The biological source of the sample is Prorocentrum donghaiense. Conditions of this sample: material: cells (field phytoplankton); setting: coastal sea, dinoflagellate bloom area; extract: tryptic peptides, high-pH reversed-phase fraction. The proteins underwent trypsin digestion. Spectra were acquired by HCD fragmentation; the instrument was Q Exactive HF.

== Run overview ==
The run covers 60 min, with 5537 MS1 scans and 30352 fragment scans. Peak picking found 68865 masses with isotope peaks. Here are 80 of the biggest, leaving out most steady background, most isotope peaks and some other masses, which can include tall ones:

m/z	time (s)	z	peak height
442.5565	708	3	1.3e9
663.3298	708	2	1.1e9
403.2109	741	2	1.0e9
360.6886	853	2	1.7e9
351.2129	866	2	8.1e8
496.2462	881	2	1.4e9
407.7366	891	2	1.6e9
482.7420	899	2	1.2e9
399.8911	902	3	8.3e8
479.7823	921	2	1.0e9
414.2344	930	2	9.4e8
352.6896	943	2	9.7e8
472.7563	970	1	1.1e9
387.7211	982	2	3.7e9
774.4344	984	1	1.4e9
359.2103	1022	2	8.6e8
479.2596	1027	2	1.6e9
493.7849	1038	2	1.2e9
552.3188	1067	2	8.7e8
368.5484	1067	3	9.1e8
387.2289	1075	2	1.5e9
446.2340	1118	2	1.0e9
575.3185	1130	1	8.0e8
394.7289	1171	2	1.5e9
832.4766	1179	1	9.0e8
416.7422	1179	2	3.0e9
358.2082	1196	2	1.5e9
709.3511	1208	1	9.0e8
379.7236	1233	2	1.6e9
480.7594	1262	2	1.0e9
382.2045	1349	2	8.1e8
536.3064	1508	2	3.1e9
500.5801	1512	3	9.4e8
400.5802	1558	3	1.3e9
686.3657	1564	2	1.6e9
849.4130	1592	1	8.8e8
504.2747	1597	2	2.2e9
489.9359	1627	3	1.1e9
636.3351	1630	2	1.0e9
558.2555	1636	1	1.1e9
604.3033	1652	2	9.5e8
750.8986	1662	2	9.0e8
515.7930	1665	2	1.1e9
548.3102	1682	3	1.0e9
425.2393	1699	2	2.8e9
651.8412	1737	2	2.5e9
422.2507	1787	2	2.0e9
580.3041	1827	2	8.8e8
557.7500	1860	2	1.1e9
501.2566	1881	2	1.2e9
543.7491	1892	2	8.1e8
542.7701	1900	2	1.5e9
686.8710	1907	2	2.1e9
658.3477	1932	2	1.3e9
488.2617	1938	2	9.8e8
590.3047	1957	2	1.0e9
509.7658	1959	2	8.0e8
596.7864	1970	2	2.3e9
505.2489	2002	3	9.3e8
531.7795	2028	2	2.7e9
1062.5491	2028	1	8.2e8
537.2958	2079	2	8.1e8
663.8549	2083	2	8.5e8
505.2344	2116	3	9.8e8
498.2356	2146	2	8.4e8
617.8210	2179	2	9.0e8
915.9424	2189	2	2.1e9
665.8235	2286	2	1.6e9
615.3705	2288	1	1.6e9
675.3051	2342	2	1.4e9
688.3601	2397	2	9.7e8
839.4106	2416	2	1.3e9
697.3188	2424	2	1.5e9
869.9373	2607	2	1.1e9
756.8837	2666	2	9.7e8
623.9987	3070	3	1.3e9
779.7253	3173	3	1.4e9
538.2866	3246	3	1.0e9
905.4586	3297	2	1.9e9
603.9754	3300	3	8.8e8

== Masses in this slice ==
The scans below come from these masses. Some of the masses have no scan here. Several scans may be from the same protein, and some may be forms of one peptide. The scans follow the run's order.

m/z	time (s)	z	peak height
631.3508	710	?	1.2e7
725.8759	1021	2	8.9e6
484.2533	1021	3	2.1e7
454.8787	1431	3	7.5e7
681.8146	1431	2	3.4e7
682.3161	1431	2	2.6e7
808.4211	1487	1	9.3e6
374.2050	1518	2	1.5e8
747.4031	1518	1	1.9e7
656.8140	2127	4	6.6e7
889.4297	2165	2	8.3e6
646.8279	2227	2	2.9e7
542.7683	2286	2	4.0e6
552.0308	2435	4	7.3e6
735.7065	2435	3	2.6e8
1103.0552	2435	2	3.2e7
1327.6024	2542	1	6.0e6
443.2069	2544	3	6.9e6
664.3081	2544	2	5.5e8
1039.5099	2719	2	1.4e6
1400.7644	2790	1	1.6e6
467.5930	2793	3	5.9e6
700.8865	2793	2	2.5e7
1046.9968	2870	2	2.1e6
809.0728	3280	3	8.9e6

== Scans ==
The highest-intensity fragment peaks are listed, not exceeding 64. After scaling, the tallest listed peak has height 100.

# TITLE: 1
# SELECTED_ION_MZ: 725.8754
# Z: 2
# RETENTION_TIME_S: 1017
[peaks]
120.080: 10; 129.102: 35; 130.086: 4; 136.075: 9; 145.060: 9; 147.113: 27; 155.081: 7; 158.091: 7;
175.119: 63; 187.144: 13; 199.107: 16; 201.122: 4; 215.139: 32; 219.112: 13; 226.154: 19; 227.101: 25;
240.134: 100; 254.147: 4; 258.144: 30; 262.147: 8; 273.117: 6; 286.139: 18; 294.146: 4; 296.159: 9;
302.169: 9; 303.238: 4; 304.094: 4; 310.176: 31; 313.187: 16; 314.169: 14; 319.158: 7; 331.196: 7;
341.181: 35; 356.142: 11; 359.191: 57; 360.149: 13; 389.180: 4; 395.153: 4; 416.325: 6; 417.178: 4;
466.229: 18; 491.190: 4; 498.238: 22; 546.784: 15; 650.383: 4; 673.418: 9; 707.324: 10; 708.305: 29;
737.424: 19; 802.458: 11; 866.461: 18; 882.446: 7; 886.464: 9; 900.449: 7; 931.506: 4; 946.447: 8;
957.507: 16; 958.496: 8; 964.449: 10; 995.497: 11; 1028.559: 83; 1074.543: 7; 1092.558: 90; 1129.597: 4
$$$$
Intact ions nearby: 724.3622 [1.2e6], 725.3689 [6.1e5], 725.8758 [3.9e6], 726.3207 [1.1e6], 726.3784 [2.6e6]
First choice: GSLTPEESTM[Oxidation]LK[Methyl]K
Confidence: 85%
Runners-up: other - 15%
Assigned peaks:
* 147.113 = y1
* 650.383 = y5
* 737.424 = y6
* 866.461 = y7
* 995.497 = y8
* 1092.558 = y9
* 546.784 = y9^2
* 145.060 = b2
* 258.144 = b3
* 359.191 = b4
* 129.102 = y1-H2O
* 130.086 = y1-NH3
* 673.418 = y6-CH4SO
* 931.506 = y8-CH4SO
* 1028.559 = y9-CH4SO
* 1074.543 = y9-H2O
* 240.134 = b3-H2O
* 341.181 = b4-H2O
* 331.196 = a4
* 302.169 = SLT internal
* 356.142 = PEE internal

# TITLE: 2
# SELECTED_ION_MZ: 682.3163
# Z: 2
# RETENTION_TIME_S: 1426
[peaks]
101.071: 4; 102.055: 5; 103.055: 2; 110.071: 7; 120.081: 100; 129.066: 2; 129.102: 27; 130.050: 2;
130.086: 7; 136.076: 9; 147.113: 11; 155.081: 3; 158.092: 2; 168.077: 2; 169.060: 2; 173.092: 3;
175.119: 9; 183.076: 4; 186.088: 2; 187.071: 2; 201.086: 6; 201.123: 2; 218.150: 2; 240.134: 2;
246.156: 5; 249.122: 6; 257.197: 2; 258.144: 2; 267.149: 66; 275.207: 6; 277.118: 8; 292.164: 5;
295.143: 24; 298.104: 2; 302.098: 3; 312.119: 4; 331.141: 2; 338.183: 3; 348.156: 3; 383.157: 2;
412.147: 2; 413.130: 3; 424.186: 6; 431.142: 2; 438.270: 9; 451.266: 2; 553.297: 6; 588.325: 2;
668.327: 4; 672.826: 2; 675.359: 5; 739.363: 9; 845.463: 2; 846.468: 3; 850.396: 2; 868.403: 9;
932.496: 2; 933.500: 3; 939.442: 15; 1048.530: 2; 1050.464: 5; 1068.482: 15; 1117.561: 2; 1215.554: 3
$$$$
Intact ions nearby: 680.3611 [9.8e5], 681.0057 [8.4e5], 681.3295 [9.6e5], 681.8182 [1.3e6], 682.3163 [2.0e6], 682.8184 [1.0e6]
First choice: FFEAEADDYKK picked at isotope +1
Confidence: 99%
Runners-up: none
Assigned peaks:
* 147.113 = y1
* 275.207 = y2
* 438.270 = y3
* 553.297 = y4
* 668.327 = y5
* 739.363 = y6
* 868.403 = y7
* 939.442 = y8
* 1068.482 = y9
* 1215.554 = y10
* 295.143 = b2
* 424.186 = b3
* 129.102 = y1-H2O
* 130.086 = y1-NH3
* 257.197 = y2-H2O
* 850.396 = y7-H2O
* 1050.464 = y9-H2O
* 267.149 = a2
* 173.092 = EA-CO internal
* 183.076 = EA-H2O internal
* 187.071 = AD internal
* 201.086 = EA internal
* 249.122 = FE-CO internal
* 277.118 = FE internal
* 292.164 = YK internal
* 302.098 = ADD internal
* 348.156 = FEA internal
* 431.142 = EADD internal
* 102.055 = imm E
* 120.081 = imm F
* 136.076 = imm Y

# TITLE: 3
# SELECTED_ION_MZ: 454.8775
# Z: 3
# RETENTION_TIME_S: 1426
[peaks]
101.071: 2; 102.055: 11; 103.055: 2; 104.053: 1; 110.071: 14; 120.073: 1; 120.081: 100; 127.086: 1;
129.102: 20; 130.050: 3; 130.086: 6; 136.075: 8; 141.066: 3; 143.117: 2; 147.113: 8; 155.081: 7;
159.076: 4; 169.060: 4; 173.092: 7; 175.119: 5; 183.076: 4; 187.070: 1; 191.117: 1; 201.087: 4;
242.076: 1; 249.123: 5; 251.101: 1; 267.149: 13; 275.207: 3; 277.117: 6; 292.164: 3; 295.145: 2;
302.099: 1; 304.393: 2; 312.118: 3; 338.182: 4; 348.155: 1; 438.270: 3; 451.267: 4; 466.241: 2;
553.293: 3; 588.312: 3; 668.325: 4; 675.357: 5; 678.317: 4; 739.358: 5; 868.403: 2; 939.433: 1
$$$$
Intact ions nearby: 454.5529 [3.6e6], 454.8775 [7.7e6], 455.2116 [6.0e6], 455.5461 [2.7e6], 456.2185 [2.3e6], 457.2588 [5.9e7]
First choice: FFEAEADDYKK
Confidence: 99%
Runners-up: none
Assigned peaks:
* 147.113 = y1
* 275.207 = y2
* 438.270 = y3
* 553.293 = y4
* 668.325 = y5
* 739.358 = y6
* 868.403 = y7
* 939.433 = y8
* 295.145 = b2
* 129.102 = y1-H2O
* 130.086 = y1-NH3
* 267.149 = a2
* 159.076 = AD-CO internal
* 173.092 = EA-CO internal
* 183.076 = EA-H2O internal
* 187.070 = AD internal
* 201.087 = EA internal
* 249.123 = FE-CO internal
* 277.117 = FE internal
* 292.164 = YK internal
* 302.099 = ADD internal
* 348.155 = FEA internal
* 102.055 = imm E
* 120.081 = imm F
* 136.075 = imm Y

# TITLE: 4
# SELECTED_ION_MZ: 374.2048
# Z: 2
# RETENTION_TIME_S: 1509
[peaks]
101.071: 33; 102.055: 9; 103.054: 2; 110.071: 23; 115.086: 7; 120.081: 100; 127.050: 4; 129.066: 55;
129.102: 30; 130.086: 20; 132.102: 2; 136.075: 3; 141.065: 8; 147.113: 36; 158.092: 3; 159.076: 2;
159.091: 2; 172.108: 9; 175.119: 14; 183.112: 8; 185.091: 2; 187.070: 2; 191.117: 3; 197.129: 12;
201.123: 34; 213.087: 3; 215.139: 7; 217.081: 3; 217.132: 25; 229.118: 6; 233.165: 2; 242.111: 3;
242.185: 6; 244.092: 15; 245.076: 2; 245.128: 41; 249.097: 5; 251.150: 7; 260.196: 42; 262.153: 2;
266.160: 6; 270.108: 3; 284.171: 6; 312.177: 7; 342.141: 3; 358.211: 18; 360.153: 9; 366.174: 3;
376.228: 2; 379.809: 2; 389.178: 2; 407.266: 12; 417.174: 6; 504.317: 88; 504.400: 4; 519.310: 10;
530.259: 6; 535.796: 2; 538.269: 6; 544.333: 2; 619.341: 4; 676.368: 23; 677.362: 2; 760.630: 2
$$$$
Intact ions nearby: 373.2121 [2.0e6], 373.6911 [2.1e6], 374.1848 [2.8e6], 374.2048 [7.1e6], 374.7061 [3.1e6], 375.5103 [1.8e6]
First choice: AGDPFLK
Confidence: 95%
Runners-up: none
Assigned peaks:
* 147.113 = y1
* 260.196 = y2
* 407.266 = y3
* 504.317 = y4
* 619.341 = y5
* 676.368 = y6
* 129.066 = b2
* 244.092 = b3
* 129.102 = y1-H2O
* 130.086 = y1-NH3
* 242.185 = y2-H2O
* 101.071 = a2
* 185.091 = DP-CO internal
* 213.087 = DP internal
* 217.132 = PF-CO internal
* 245.128 = PF internal
* 270.108 = GDP internal
* 358.211 = PFL internal
* 360.153 = DPF internal
* 417.174 = GDPF internal
* 120.081 = imm F

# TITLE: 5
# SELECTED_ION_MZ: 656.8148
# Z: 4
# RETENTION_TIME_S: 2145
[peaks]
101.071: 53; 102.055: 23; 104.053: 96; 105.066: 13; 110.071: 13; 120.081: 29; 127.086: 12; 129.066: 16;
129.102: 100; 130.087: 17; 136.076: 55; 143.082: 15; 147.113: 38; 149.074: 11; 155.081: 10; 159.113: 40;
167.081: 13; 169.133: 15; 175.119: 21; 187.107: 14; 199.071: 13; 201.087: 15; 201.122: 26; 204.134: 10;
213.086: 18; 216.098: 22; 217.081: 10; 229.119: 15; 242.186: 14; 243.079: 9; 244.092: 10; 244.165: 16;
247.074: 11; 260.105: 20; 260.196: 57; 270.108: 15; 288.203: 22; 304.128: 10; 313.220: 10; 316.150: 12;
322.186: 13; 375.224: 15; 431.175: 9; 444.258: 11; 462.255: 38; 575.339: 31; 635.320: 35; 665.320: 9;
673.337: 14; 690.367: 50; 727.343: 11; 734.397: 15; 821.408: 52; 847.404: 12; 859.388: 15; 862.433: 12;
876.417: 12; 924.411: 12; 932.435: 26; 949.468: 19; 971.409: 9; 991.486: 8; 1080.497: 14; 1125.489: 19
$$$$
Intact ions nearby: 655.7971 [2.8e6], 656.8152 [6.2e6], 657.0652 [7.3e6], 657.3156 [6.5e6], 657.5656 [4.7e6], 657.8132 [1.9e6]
First choice: KIAMNDADKAAAESQMQMDISDLK
Confidence: 99%
Runners-up: none
Assigned peaks:
* 147.113 = y1
* 260.196 = y2
* 375.224 = y3
* 462.255 = y4
* 575.339 = y5
* 690.367 = y6
* 821.408 = y7
* 949.468 = y8
* 1080.497 = y9
* 242.186 = b2
* 313.220 = b3
* 673.337 = b6
* 665.320 = b13^2
* 129.102 = y1-H2O
* 130.087 = y1-NH3
* 932.435 = y8-NH3
* 727.343 = b7-NH3
* 316.150 = DIS internal
* 431.175 = DISD internal
* 101.071 = imm Q
* 102.055 = imm E
* 104.053 = imm M

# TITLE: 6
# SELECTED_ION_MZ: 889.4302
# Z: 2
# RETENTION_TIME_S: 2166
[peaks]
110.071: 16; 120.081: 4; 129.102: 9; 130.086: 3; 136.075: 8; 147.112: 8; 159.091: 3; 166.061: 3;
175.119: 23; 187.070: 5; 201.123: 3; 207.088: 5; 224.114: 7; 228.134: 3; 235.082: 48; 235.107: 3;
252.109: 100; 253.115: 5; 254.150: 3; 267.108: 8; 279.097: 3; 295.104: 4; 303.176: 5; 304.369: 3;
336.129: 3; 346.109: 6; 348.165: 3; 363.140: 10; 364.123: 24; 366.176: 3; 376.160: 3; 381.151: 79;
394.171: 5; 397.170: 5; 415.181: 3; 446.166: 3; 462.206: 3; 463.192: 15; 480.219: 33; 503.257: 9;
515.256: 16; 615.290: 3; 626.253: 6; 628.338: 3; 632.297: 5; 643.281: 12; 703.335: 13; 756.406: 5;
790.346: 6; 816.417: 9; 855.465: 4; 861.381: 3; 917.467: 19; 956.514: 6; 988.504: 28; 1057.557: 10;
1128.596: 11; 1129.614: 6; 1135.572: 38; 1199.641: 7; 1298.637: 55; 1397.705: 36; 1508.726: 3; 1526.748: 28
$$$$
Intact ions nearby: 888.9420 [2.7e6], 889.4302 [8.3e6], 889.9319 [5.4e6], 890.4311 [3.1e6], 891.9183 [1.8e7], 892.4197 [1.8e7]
First choice: unknown

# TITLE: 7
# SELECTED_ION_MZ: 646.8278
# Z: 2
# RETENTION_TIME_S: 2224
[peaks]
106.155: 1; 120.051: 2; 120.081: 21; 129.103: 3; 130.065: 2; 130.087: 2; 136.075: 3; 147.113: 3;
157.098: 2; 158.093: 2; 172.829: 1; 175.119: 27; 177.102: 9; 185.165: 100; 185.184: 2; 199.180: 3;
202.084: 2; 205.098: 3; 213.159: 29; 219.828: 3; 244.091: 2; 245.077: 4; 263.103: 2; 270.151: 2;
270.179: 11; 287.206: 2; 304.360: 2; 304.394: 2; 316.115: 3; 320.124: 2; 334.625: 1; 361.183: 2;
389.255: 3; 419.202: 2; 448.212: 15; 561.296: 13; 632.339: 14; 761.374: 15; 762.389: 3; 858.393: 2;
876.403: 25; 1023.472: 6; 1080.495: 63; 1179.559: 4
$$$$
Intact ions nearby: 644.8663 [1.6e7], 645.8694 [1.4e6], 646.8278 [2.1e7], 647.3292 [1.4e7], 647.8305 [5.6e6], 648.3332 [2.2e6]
First choice: LVGFDEALSADR
Confidence: 99%
Runners-up: none
Assigned peaks:
* 175.119 = y1
* 361.183 = y3
* 448.212 = y4
* 561.296 = y5
* 632.339 = y6
* 761.374 = y7
* 876.403 = y8
* 1023.472 = y9
* 1080.495 = y10
* 1179.559 = y11
* 213.159 = b2
* 270.179 = b3
* 158.093 = y1-NH3
* 858.393 = y8-H2O
* 185.165 = a2
* 129.103 = VG-CO internal
* 157.098 = VG internal
* 177.102 = GF-CO internal
* 205.098 = GF internal
* 245.077 = DE internal
* 263.103 = FD internal
* 316.115 = DEA internal
* 320.124 = GFD internal
* 120.081 = imm F

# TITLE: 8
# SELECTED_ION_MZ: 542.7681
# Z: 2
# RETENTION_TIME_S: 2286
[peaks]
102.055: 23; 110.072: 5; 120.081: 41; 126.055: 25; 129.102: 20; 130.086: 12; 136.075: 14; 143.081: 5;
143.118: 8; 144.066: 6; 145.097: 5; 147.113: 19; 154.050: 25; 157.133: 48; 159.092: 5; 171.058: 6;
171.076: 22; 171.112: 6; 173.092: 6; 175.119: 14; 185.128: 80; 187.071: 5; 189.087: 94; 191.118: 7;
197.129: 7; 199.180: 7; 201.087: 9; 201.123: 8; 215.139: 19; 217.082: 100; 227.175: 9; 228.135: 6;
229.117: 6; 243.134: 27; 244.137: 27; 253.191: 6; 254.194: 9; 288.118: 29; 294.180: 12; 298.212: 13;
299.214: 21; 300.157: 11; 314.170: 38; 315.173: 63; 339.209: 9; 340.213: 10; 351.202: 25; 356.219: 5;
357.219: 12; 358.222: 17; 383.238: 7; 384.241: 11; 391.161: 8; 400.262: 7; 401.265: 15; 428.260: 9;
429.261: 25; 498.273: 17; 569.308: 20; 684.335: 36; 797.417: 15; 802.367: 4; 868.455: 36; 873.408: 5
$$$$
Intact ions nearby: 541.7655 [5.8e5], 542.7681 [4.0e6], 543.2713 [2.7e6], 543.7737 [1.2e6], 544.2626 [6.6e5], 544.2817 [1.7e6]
First choice: SEAIDAFGFK
Confidence: 99%
Runners-up: none
Assigned peaks:
* 147.113 = y1
* 294.180 = y2
* 351.202 = y3
* 498.273 = y4
* 569.308 = y5
* 684.335 = y6
* 797.417 = y7
* 868.455 = y8
* 217.082 = b2
* 288.118 = b3
* 129.102 = y1-H2O
* 130.086 = y1-NH3
* 189.087 = a2
* 300.157 = AID internal
* 314.170 = EAI internal
* 391.161 = DAFG internal
* 102.055 = imm E
* 120.081 = imm F

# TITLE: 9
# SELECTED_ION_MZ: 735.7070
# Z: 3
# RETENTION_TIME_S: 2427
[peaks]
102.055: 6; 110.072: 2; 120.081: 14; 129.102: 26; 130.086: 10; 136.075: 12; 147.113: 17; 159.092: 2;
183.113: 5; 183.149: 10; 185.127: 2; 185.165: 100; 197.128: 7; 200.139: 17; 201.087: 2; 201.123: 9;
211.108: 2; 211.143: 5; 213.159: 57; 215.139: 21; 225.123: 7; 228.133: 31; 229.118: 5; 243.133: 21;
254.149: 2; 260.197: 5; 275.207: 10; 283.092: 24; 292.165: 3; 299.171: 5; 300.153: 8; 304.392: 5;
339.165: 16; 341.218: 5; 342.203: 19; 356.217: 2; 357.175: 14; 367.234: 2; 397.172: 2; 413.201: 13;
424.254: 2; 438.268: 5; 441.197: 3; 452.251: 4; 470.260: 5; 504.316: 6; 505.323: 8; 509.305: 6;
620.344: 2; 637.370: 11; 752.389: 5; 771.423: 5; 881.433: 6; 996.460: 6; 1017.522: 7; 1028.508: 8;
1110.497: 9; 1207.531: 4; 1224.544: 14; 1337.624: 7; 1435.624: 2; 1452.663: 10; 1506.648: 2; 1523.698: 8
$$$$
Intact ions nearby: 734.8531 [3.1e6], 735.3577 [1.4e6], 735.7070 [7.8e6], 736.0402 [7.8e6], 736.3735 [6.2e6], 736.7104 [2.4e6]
First choice: VLELNLADLNNDEDQAYKK
Confidence: 99%
Runners-up: none
Assigned peaks:
* 147.113 = y1
* 275.207 = y2
* 438.268 = y3
* 509.305 = y4
* 637.370 = y5
* 752.389 = y6
* 881.433 = y7
* 996.460 = y8
* 1110.497 = y9
* 1224.544 = y10
* 1337.624 = y11
* 1452.663 = y12
* 1523.698 = y13
* 213.159 = b2
* 342.203 = b3
* 129.102 = y1-H2O
* 130.086 = y1-NH3
* 620.344 = y5-NH3
* 1207.531 = y10-NH3
* 1435.624 = y12-NH3
* 1506.648 = y13-NH3
* 185.165 = a2
* 185.127 = LA internal
* 200.139 = LN-CO internal
* 201.123 = DL-CO internal
* 215.139 = LE-CO internal
* 225.123 = LE-H2O internal
* 228.133 = LN internal
* 229.118 = DL internal
* 243.133 = LE internal
* 292.165 = YK internal
* 299.171 = NLA internal
* 300.153 = LAD internal
* 339.165 = ELN-H2O internal
* 341.218 = LNL internal
* 356.217 = LEL internal
* 357.175 = ELN internal
* 470.260 = LELN internal
* 102.055 = imm E
* 136.075 = imm Y

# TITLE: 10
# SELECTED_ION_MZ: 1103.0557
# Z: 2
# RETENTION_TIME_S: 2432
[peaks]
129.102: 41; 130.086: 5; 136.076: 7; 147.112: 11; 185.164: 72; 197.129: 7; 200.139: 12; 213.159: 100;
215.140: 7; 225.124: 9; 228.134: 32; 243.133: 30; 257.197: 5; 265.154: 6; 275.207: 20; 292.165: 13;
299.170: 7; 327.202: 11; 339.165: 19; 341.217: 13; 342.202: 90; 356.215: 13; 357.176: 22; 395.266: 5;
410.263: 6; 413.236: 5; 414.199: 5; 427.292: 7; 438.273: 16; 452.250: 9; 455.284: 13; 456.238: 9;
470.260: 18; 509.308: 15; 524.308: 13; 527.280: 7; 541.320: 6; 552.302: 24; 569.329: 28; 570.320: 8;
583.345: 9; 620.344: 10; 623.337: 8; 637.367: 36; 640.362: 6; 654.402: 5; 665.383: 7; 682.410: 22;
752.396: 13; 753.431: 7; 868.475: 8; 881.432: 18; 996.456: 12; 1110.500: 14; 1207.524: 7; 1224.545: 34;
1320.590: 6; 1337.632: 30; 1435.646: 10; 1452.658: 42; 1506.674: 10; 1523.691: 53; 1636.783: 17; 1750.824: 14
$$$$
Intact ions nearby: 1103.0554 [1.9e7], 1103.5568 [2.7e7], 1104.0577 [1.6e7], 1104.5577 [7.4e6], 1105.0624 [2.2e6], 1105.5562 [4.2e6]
The same neutral mass as scan 9, in a different charge state and at about the same time. Shared peaks include that scan's y6, y7, y8, y9, y10, y11, y12 and y13.
First choice: VLELNLADLNNDEDQAYKK
Confidence: 99%
Runners-up: none
Assigned peaks:
* 147.112 = y1
* 275.207 = y2
* 438.273 = y3
* 509.308 = y4
* 637.367 = y5
* 752.396 = y6
* 881.432 = y7
* 996.456 = y8
* 1110.500 = y9
* 1224.545 = y10
* 1337.632 = y11
* 1452.658 = y12
* 1523.691 = y13
* 1636.783 = y14
* 1750.824 = y15
* 213.159 = b2
* 342.202 = b3
* 455.284 = b4
* 569.329 = b5
* 682.410 = b6
* 868.475 = b8
* 129.102 = y1-H2O
* 130.086 = y1-NH3
* 257.197 = y2-H2O
* 620.344 = y5-NH3
* 1207.524 = y10-NH3
* 1320.590 = y11-NH3
* 1435.646 = y12-NH3
* 1506.674 = y13-NH3
* 552.302 = b5-NH3
* 665.383 = b6-NH3
* 185.164 = a2
* 427.292 = a4
* 200.139 = LN-CO internal
* 215.140 = LE-CO internal
* 225.124 = LE-H2O internal
* 228.134 = LN internal
* 243.133 = LE internal
* 292.165 = YK internal
* 299.170 = NLA internal
* 339.165 = ELN-H2O internal
* 341.217 = LNL internal
* 356.215 = LEL internal
* 357.176 = ELN internal
* 413.236 = LADL internal
* 414.199 = NLAD internal
* 470.260 = LELN internal
* 136.076 = imm Y

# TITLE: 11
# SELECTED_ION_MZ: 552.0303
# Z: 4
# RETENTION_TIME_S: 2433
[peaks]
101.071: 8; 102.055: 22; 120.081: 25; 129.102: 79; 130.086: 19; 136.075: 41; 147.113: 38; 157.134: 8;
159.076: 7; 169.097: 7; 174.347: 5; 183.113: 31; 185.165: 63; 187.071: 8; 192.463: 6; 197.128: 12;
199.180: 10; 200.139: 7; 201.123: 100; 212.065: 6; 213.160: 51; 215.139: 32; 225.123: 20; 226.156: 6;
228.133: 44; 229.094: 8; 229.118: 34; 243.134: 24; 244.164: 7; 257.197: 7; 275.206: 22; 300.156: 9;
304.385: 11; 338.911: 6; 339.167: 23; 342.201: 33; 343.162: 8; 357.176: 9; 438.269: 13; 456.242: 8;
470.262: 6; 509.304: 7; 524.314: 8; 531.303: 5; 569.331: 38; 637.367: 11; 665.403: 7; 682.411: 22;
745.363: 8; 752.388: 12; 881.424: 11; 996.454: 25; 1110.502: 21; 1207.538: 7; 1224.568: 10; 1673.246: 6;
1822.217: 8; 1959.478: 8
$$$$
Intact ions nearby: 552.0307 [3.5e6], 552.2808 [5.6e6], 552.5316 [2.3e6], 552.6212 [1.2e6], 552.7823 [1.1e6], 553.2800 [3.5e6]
Same neutral mass as scan 10, in a different charge state and at about the same time. Recurring here: that scan's y3, y4, y5, y6, y7, y8, y9 and y10.
First choice: VLELNLADLNNDEDQAYKK
Confidence: 99%
Runners-up: none
Assigned peaks:
* 147.113 = y1
* 275.206 = y2
* 438.269 = y3
* 509.304 = y4
* 637.367 = y5
* 752.388 = y6
* 881.424 = y7
* 996.454 = y8
* 1110.502 = y9
* 1224.568 = y10
* 213.160 = b2
* 342.201 = b3
* 569.331 = b5
* 682.411 = b6
* 129.102 = y1-H2O
* 130.086 = y1-NH3
* 257.197 = y2-H2O
* 1207.538 = y10-NH3
* 185.165 = a2
* 159.076 = AD-CO internal
* 187.071 = AD internal
* 200.139 = LN-CO internal
* 201.123 = DL-CO internal
* 215.139 = LE-CO internal
* 225.123 = LE-H2O internal
* 228.133 = LN internal
* 229.094 = NN internal
* 229.118 = DL internal
* 243.134 = LE internal
* 300.156 = LAD internal
* 339.167 = ELN-H2O internal
* 343.162 = DLN internal
* 357.176 = ELN internal
* 470.262 = LELN internal
* 101.071 = imm Q
* 102.055 = imm E
* 136.075 = imm Y

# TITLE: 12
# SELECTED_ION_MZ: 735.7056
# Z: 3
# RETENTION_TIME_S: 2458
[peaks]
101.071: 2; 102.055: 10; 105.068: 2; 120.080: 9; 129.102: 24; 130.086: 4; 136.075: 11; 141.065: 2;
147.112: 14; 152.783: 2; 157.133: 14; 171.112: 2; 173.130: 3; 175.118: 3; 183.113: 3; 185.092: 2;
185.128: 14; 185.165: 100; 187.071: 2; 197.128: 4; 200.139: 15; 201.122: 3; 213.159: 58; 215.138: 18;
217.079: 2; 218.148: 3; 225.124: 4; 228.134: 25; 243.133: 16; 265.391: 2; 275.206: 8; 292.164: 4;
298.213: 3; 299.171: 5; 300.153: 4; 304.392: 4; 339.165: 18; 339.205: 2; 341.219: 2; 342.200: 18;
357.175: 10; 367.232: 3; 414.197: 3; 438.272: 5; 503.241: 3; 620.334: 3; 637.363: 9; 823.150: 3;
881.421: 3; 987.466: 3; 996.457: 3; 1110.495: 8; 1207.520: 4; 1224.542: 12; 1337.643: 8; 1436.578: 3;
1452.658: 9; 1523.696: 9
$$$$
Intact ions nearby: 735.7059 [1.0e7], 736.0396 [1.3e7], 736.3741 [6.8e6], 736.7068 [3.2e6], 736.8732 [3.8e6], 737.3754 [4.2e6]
Same neutral mass as scan 10, at another charge and at about the same time. Recurring here: scan 10's y5, y7, y8, y9, y10, y11, y12 and y13.
First choice: VLELNLADLNNDEDQAYKK
Confidence: 99%
Runners-up: none
Assigned peaks:
* 147.112 = y1
* 275.206 = y2
* 438.272 = y3
* 637.363 = y5
* 881.421 = y7
* 996.457 = y8
* 1110.495 = y9
* 1224.542 = y10
* 1337.643 = y11
* 1452.658 = y12
* 1523.696 = y13
* 213.159 = b2
* 342.200 = b3
* 129.102 = y1-H2O
* 130.086 = y1-NH3
* 620.334 = y5-NH3
* 1207.520 = y10-NH3
* 185.165 = a2
* 157.133 = LA-CO internal
* 185.128 = LA internal
* 187.071 = AD internal
* 200.139 = LN-CO internal
* 215.138 = LE-CO internal
* 225.124 = LE-H2O internal
* 228.134 = LN internal
* 243.133 = LE internal
* 292.164 = YK internal
* 299.171 = NLA internal
* 300.153 = LAD internal
* 339.165 = ELN-H2O internal
* 341.219 = LNL internal
* 357.175 = ELN internal
* 414.197 = NLAD internal
* 101.071 = imm Q
* 102.055 = imm E
* 136.075 = imm Y

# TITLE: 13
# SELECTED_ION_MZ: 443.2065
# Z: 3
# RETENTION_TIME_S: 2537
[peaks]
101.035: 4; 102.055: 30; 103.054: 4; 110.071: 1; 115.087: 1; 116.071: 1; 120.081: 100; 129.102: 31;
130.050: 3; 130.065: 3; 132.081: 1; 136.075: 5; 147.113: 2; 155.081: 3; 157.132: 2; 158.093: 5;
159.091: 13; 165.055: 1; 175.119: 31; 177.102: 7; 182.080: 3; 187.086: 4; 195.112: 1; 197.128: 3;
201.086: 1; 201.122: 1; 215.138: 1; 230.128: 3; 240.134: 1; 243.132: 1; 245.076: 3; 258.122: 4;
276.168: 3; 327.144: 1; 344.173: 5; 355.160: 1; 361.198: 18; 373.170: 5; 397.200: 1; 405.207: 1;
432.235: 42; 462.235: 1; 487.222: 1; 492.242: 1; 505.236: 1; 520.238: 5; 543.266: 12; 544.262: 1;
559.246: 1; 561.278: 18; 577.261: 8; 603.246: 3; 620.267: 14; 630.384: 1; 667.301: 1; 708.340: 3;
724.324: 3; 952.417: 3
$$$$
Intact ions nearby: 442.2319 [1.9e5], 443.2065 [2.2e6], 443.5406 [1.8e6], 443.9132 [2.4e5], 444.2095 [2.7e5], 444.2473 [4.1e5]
First choice: [Carbamyl]-GFKEDFEAWR
Confidence: 85%
Runners-up: other - 15%
Assigned peaks:
* 175.119 = y1
* 361.198 = y2
* 432.235 = y3
* 561.278 = y4
* 708.340 = y5
* 952.417 = y7
* 101.035 = b1
* 505.236 = b4
* 620.267 = b5
* 158.093 = y1-NH3
* 344.173 = y2-NH3
* 543.266 = y4-H2O
* 603.246 = b5-NH3
* 201.086 = EA internal
* 230.128 = AW-CO internal
* 245.076 = ED internal
* 258.122 = AW internal
* 276.168 = FK internal
* 355.160 = KED-H2O internal
* 373.170 = KED internal
* 520.238 = FKED internal
* 102.055 = imm E
* 120.081 = imm F
* 159.091 = imm W

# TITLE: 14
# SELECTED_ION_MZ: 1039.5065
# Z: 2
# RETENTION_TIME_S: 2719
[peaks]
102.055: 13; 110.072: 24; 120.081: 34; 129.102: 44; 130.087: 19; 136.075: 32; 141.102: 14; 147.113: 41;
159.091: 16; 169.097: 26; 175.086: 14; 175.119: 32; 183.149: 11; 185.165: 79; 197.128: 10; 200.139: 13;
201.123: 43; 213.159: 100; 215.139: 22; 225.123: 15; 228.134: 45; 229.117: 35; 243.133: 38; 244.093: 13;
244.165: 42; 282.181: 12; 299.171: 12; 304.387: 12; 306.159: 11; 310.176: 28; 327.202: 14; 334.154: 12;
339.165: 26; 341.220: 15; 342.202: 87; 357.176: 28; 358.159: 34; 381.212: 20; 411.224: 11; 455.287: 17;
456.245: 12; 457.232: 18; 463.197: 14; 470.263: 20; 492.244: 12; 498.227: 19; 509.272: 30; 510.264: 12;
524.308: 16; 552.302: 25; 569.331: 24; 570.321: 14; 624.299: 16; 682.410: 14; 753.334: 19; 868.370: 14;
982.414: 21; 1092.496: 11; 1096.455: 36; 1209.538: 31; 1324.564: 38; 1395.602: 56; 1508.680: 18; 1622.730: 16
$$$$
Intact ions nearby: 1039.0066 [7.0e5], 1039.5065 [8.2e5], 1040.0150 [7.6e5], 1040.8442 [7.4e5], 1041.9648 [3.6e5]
First choice: VLELNLADLNNDEDQAYK picked at isotope +1
Confidence: 99%
Runners-up: none
Assigned peaks:
* 147.113 = y1
* 310.176 = y2
* 381.212 = y3
* 509.272 = y4
* 624.299 = y5
* 753.334 = y6
* 868.370 = y7
* 982.414 = y8
* 1096.455 = y9
* 1209.538 = y10
* 1324.564 = y11
* 1395.602 = y12
* 1508.680 = y13
* 1622.730 = y14
* 213.159 = b2
* 342.202 = b3
* 455.287 = b4
* 569.331 = b5
* 682.410 = b6
* 129.102 = y1-H2O
* 130.087 = y1-NH3
* 492.244 = y4-NH3
* 552.302 = b5-NH3
* 185.165 = a2
* 200.139 = LN-CO internal
* 201.123 = DL-CO internal
* 215.139 = LE-CO internal
* 225.123 = LE-H2O internal
* 228.134 = LN internal
* 229.117 = DL internal
* 243.133 = LE internal
* 244.093 = DQ internal
* 299.171 = NLA internal
* 339.165 = ELN-H2O internal
* 341.220 = LNL internal
* 357.176 = ELN internal
* 470.263 = LELN internal
* 102.055 = imm E
* 136.075 = imm Y

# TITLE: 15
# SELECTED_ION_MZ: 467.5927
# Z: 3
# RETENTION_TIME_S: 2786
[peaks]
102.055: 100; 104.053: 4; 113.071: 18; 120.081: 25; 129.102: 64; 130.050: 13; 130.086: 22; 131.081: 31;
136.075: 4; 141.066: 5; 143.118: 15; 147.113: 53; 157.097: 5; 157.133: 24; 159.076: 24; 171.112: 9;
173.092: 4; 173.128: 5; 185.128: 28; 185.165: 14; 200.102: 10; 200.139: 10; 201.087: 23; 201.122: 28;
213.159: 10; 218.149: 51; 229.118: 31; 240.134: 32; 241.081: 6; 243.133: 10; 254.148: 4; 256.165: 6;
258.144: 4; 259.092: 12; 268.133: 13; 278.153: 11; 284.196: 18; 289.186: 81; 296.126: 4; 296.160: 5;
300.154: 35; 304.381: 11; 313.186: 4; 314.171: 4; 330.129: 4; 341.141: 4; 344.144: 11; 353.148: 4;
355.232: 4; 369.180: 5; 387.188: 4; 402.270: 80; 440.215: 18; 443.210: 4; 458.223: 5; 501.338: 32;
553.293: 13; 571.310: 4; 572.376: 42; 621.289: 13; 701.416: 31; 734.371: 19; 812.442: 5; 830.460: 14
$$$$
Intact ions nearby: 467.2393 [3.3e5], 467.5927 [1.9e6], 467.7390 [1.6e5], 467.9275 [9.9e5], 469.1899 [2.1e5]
First choice: GTVEALEEAVIAAK
Confidence: 99%
Runners-up: none
Assigned peaks:
* 147.113 = y1
* 218.149 = y2
* 289.186 = y3
* 402.270 = y4
* 501.338 = y5
* 572.376 = y6
* 701.416 = y7
* 830.460 = y8
* 159.076 = b2
* 258.144 = b3
* 387.188 = b4
* 458.223 = b5
* 571.310 = b6
* 129.102 = y1-H2O
* 130.086 = y1-NH3
* 200.139 = y2-H2O
* 201.122 = y2-NH3
* 812.442 = y8-H2O
* 141.066 = b2-H2O
* 240.134 = b3-H2O
* 369.180 = b4-H2O
* 440.215 = b5-H2O
* 553.293 = b6-H2O
* 131.081 = a2
* 143.118 = AV-CO internal
* 157.133 = AL-CO internal
* 171.112 = AV internal
* 173.092 = EA-CO internal
* 185.128 = AL internal
* 185.165 = VI-CO internal
* 201.087 = EA internal
* 213.159 = VI internal
* 229.118 = VE internal
* 241.081 = EE-H2O internal
* 243.133 = LE internal
* 256.165 = IAA internal
* 259.092 = EE internal
* 284.196 = AVI internal
* 296.160 = EAL-H2O internal
* 300.154 = VEA internal
* 314.171 = EAL internal
* 330.129 = EEA internal
* 355.232 = AVIA internal
* 443.210 = EALE internal
* 102.055 = imm E

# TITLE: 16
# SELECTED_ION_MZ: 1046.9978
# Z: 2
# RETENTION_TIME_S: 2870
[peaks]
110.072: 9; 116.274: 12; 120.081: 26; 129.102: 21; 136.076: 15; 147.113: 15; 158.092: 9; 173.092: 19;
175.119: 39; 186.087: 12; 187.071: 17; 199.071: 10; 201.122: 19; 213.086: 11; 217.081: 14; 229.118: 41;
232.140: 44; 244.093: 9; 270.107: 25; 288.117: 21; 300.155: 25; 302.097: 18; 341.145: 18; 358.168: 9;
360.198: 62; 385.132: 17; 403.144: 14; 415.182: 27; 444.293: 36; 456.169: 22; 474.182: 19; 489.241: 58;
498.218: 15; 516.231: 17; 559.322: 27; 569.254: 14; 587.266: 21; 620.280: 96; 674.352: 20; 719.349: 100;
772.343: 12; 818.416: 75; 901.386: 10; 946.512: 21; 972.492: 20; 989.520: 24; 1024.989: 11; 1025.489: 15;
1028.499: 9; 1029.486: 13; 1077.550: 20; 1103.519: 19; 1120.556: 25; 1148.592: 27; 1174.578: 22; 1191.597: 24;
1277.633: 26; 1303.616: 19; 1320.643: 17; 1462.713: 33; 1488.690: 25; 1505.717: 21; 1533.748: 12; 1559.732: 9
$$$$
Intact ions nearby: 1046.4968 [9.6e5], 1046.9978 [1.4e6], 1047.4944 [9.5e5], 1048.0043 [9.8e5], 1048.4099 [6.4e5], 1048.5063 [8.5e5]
First choice: LDADTAGQE[Methyl]AM[Oxidation]K[Methyl]VVMEQGR
Confidence: 65%
Runners-up: other - 35%
Assigned peaks:
* 175.119 = y1
* 232.140 = y2
* 360.198 = y3
* 489.241 = y4
* 620.280 = y5
* 719.349 = y6
* 818.416 = y7
* 229.118 = b2
* 300.155 = b3
* 415.182 = b4
* 516.231 = b5
* 587.266 = b6
* 772.343 = b8
* 158.092 = y1-NH3
* 498.218 = b5-H2O
* 569.254 = b6-H2O
* 201.122 = a2
* 173.092 = TA internal
* 186.087 = GQ internal
* 187.071 = DA internal
* 199.071 = DT-H2O internal
* 217.081 = DT internal
* 270.107 = ADT-H2O internal
* 288.117 = ADT internal
* 302.097 = DAD internal
* 403.144 = DADT internal

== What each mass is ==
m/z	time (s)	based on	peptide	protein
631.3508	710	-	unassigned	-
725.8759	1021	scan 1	GSLTPEESTM[Oxidation]LK[Methyl]K	Uncharacterized protein (A0ABN9UH97)
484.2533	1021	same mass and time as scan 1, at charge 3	GSLTPEESTM[Oxidation]LK[Methyl]K	Uncharacterized protein (A0ABN9UH97)
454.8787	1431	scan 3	FFEAEADDYKK	Uncharacterized protein (A0ABN9UH97)
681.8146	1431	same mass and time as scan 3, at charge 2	FFEAEADDYKK	Uncharacterized protein (A0ABN9UH97)
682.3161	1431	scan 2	FFEAEADDYKK picked at isotope +1	Uncharacterized protein (A0ABN9UH97)
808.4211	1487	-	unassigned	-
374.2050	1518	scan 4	AGDPFLK	Small ribosomal subunit protein eS1 (A0ABN9R736)
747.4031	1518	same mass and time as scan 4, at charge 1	AGDPFLK	Small ribosomal subunit protein eS1 (A0ABN9R736)
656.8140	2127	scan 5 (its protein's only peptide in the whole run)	KIAMNDADKAAAESQMQMDISDLK	Uncharacterized protein (A0ABN9T960) (rests on one peptide)
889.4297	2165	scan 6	unassigned	-
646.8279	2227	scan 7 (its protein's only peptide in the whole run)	LVGFDEALSADR	Uncharacterized protein (A0ABN9TWE0) (rests on one peptide)
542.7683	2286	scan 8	SEAIDAFGFK	Uncharacterized protein (A0ABN9UH97)
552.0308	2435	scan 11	VLELNLADLNNDEDQAYKK	Small ribosomal subunit protein eS1 (A0ABN9R736)
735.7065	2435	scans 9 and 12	VLELNLADLNNDEDQAYKK	Small ribosomal subunit protein eS1 (A0ABN9R736)
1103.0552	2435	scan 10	VLELNLADLNNDEDQAYKK	Small ribosomal subunit protein eS1 (A0ABN9R736)
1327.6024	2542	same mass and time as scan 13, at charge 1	[Carbamyl]-GFKEDFEAWR	Uncharacterized protein (A0ABN9UH97)
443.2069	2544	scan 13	[Carbamyl]-GFKEDFEAWR	Uncharacterized protein (A0ABN9UH97)
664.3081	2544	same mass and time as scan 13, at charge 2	[Carbamyl]-GFKEDFEAWR	Uncharacterized protein (A0ABN9UH97)
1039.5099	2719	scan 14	VLELNLADLNNDEDQAYK picked at isotope +1	Small ribosomal subunit protein eS1 (A0ABN9R736)
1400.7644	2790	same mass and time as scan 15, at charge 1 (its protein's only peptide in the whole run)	GTVEALEEAVIAAK	Kinesin-like protein (A0ABN9R5T4) (rests on one peptide)
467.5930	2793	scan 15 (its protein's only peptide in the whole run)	GTVEALEEAVIAAK	Kinesin-like protein (A0ABN9R5T4) (rests on one peptide)
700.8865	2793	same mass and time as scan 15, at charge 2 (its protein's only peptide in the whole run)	GTVEALEEAVIAAK	Kinesin-like protein (A0ABN9R5T4) (rests on one peptide)
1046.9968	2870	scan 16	LDADTAGQE[Methyl]AM[Oxidation]K[Methyl]VVMEQGR (uncertain)	Uncharacterized protein (A0ABN9UH97), if the peptide is right
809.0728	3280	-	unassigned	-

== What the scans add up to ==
- Scans 1, 2, 3, 8 and 13: 4 peptides of Uncharacterized protein (PCOR1329_LOCUS48528, A0ABN9UH97, Prorocentrum cordatum). These scans cover residues 46-68, 103-113 and 294-303 of its 585 residues. Scan 16 may belong here too.
- Scans 4, 9, 10, 11, 12 and 14: 3 peptides of Small ribosomal subunit protein eS1 (PCOR1329_LOCUS17886, A0ABN9R736, Prorocentrum cordatum). These scans cover residues 201-207 and 246-264 of its 447 residues.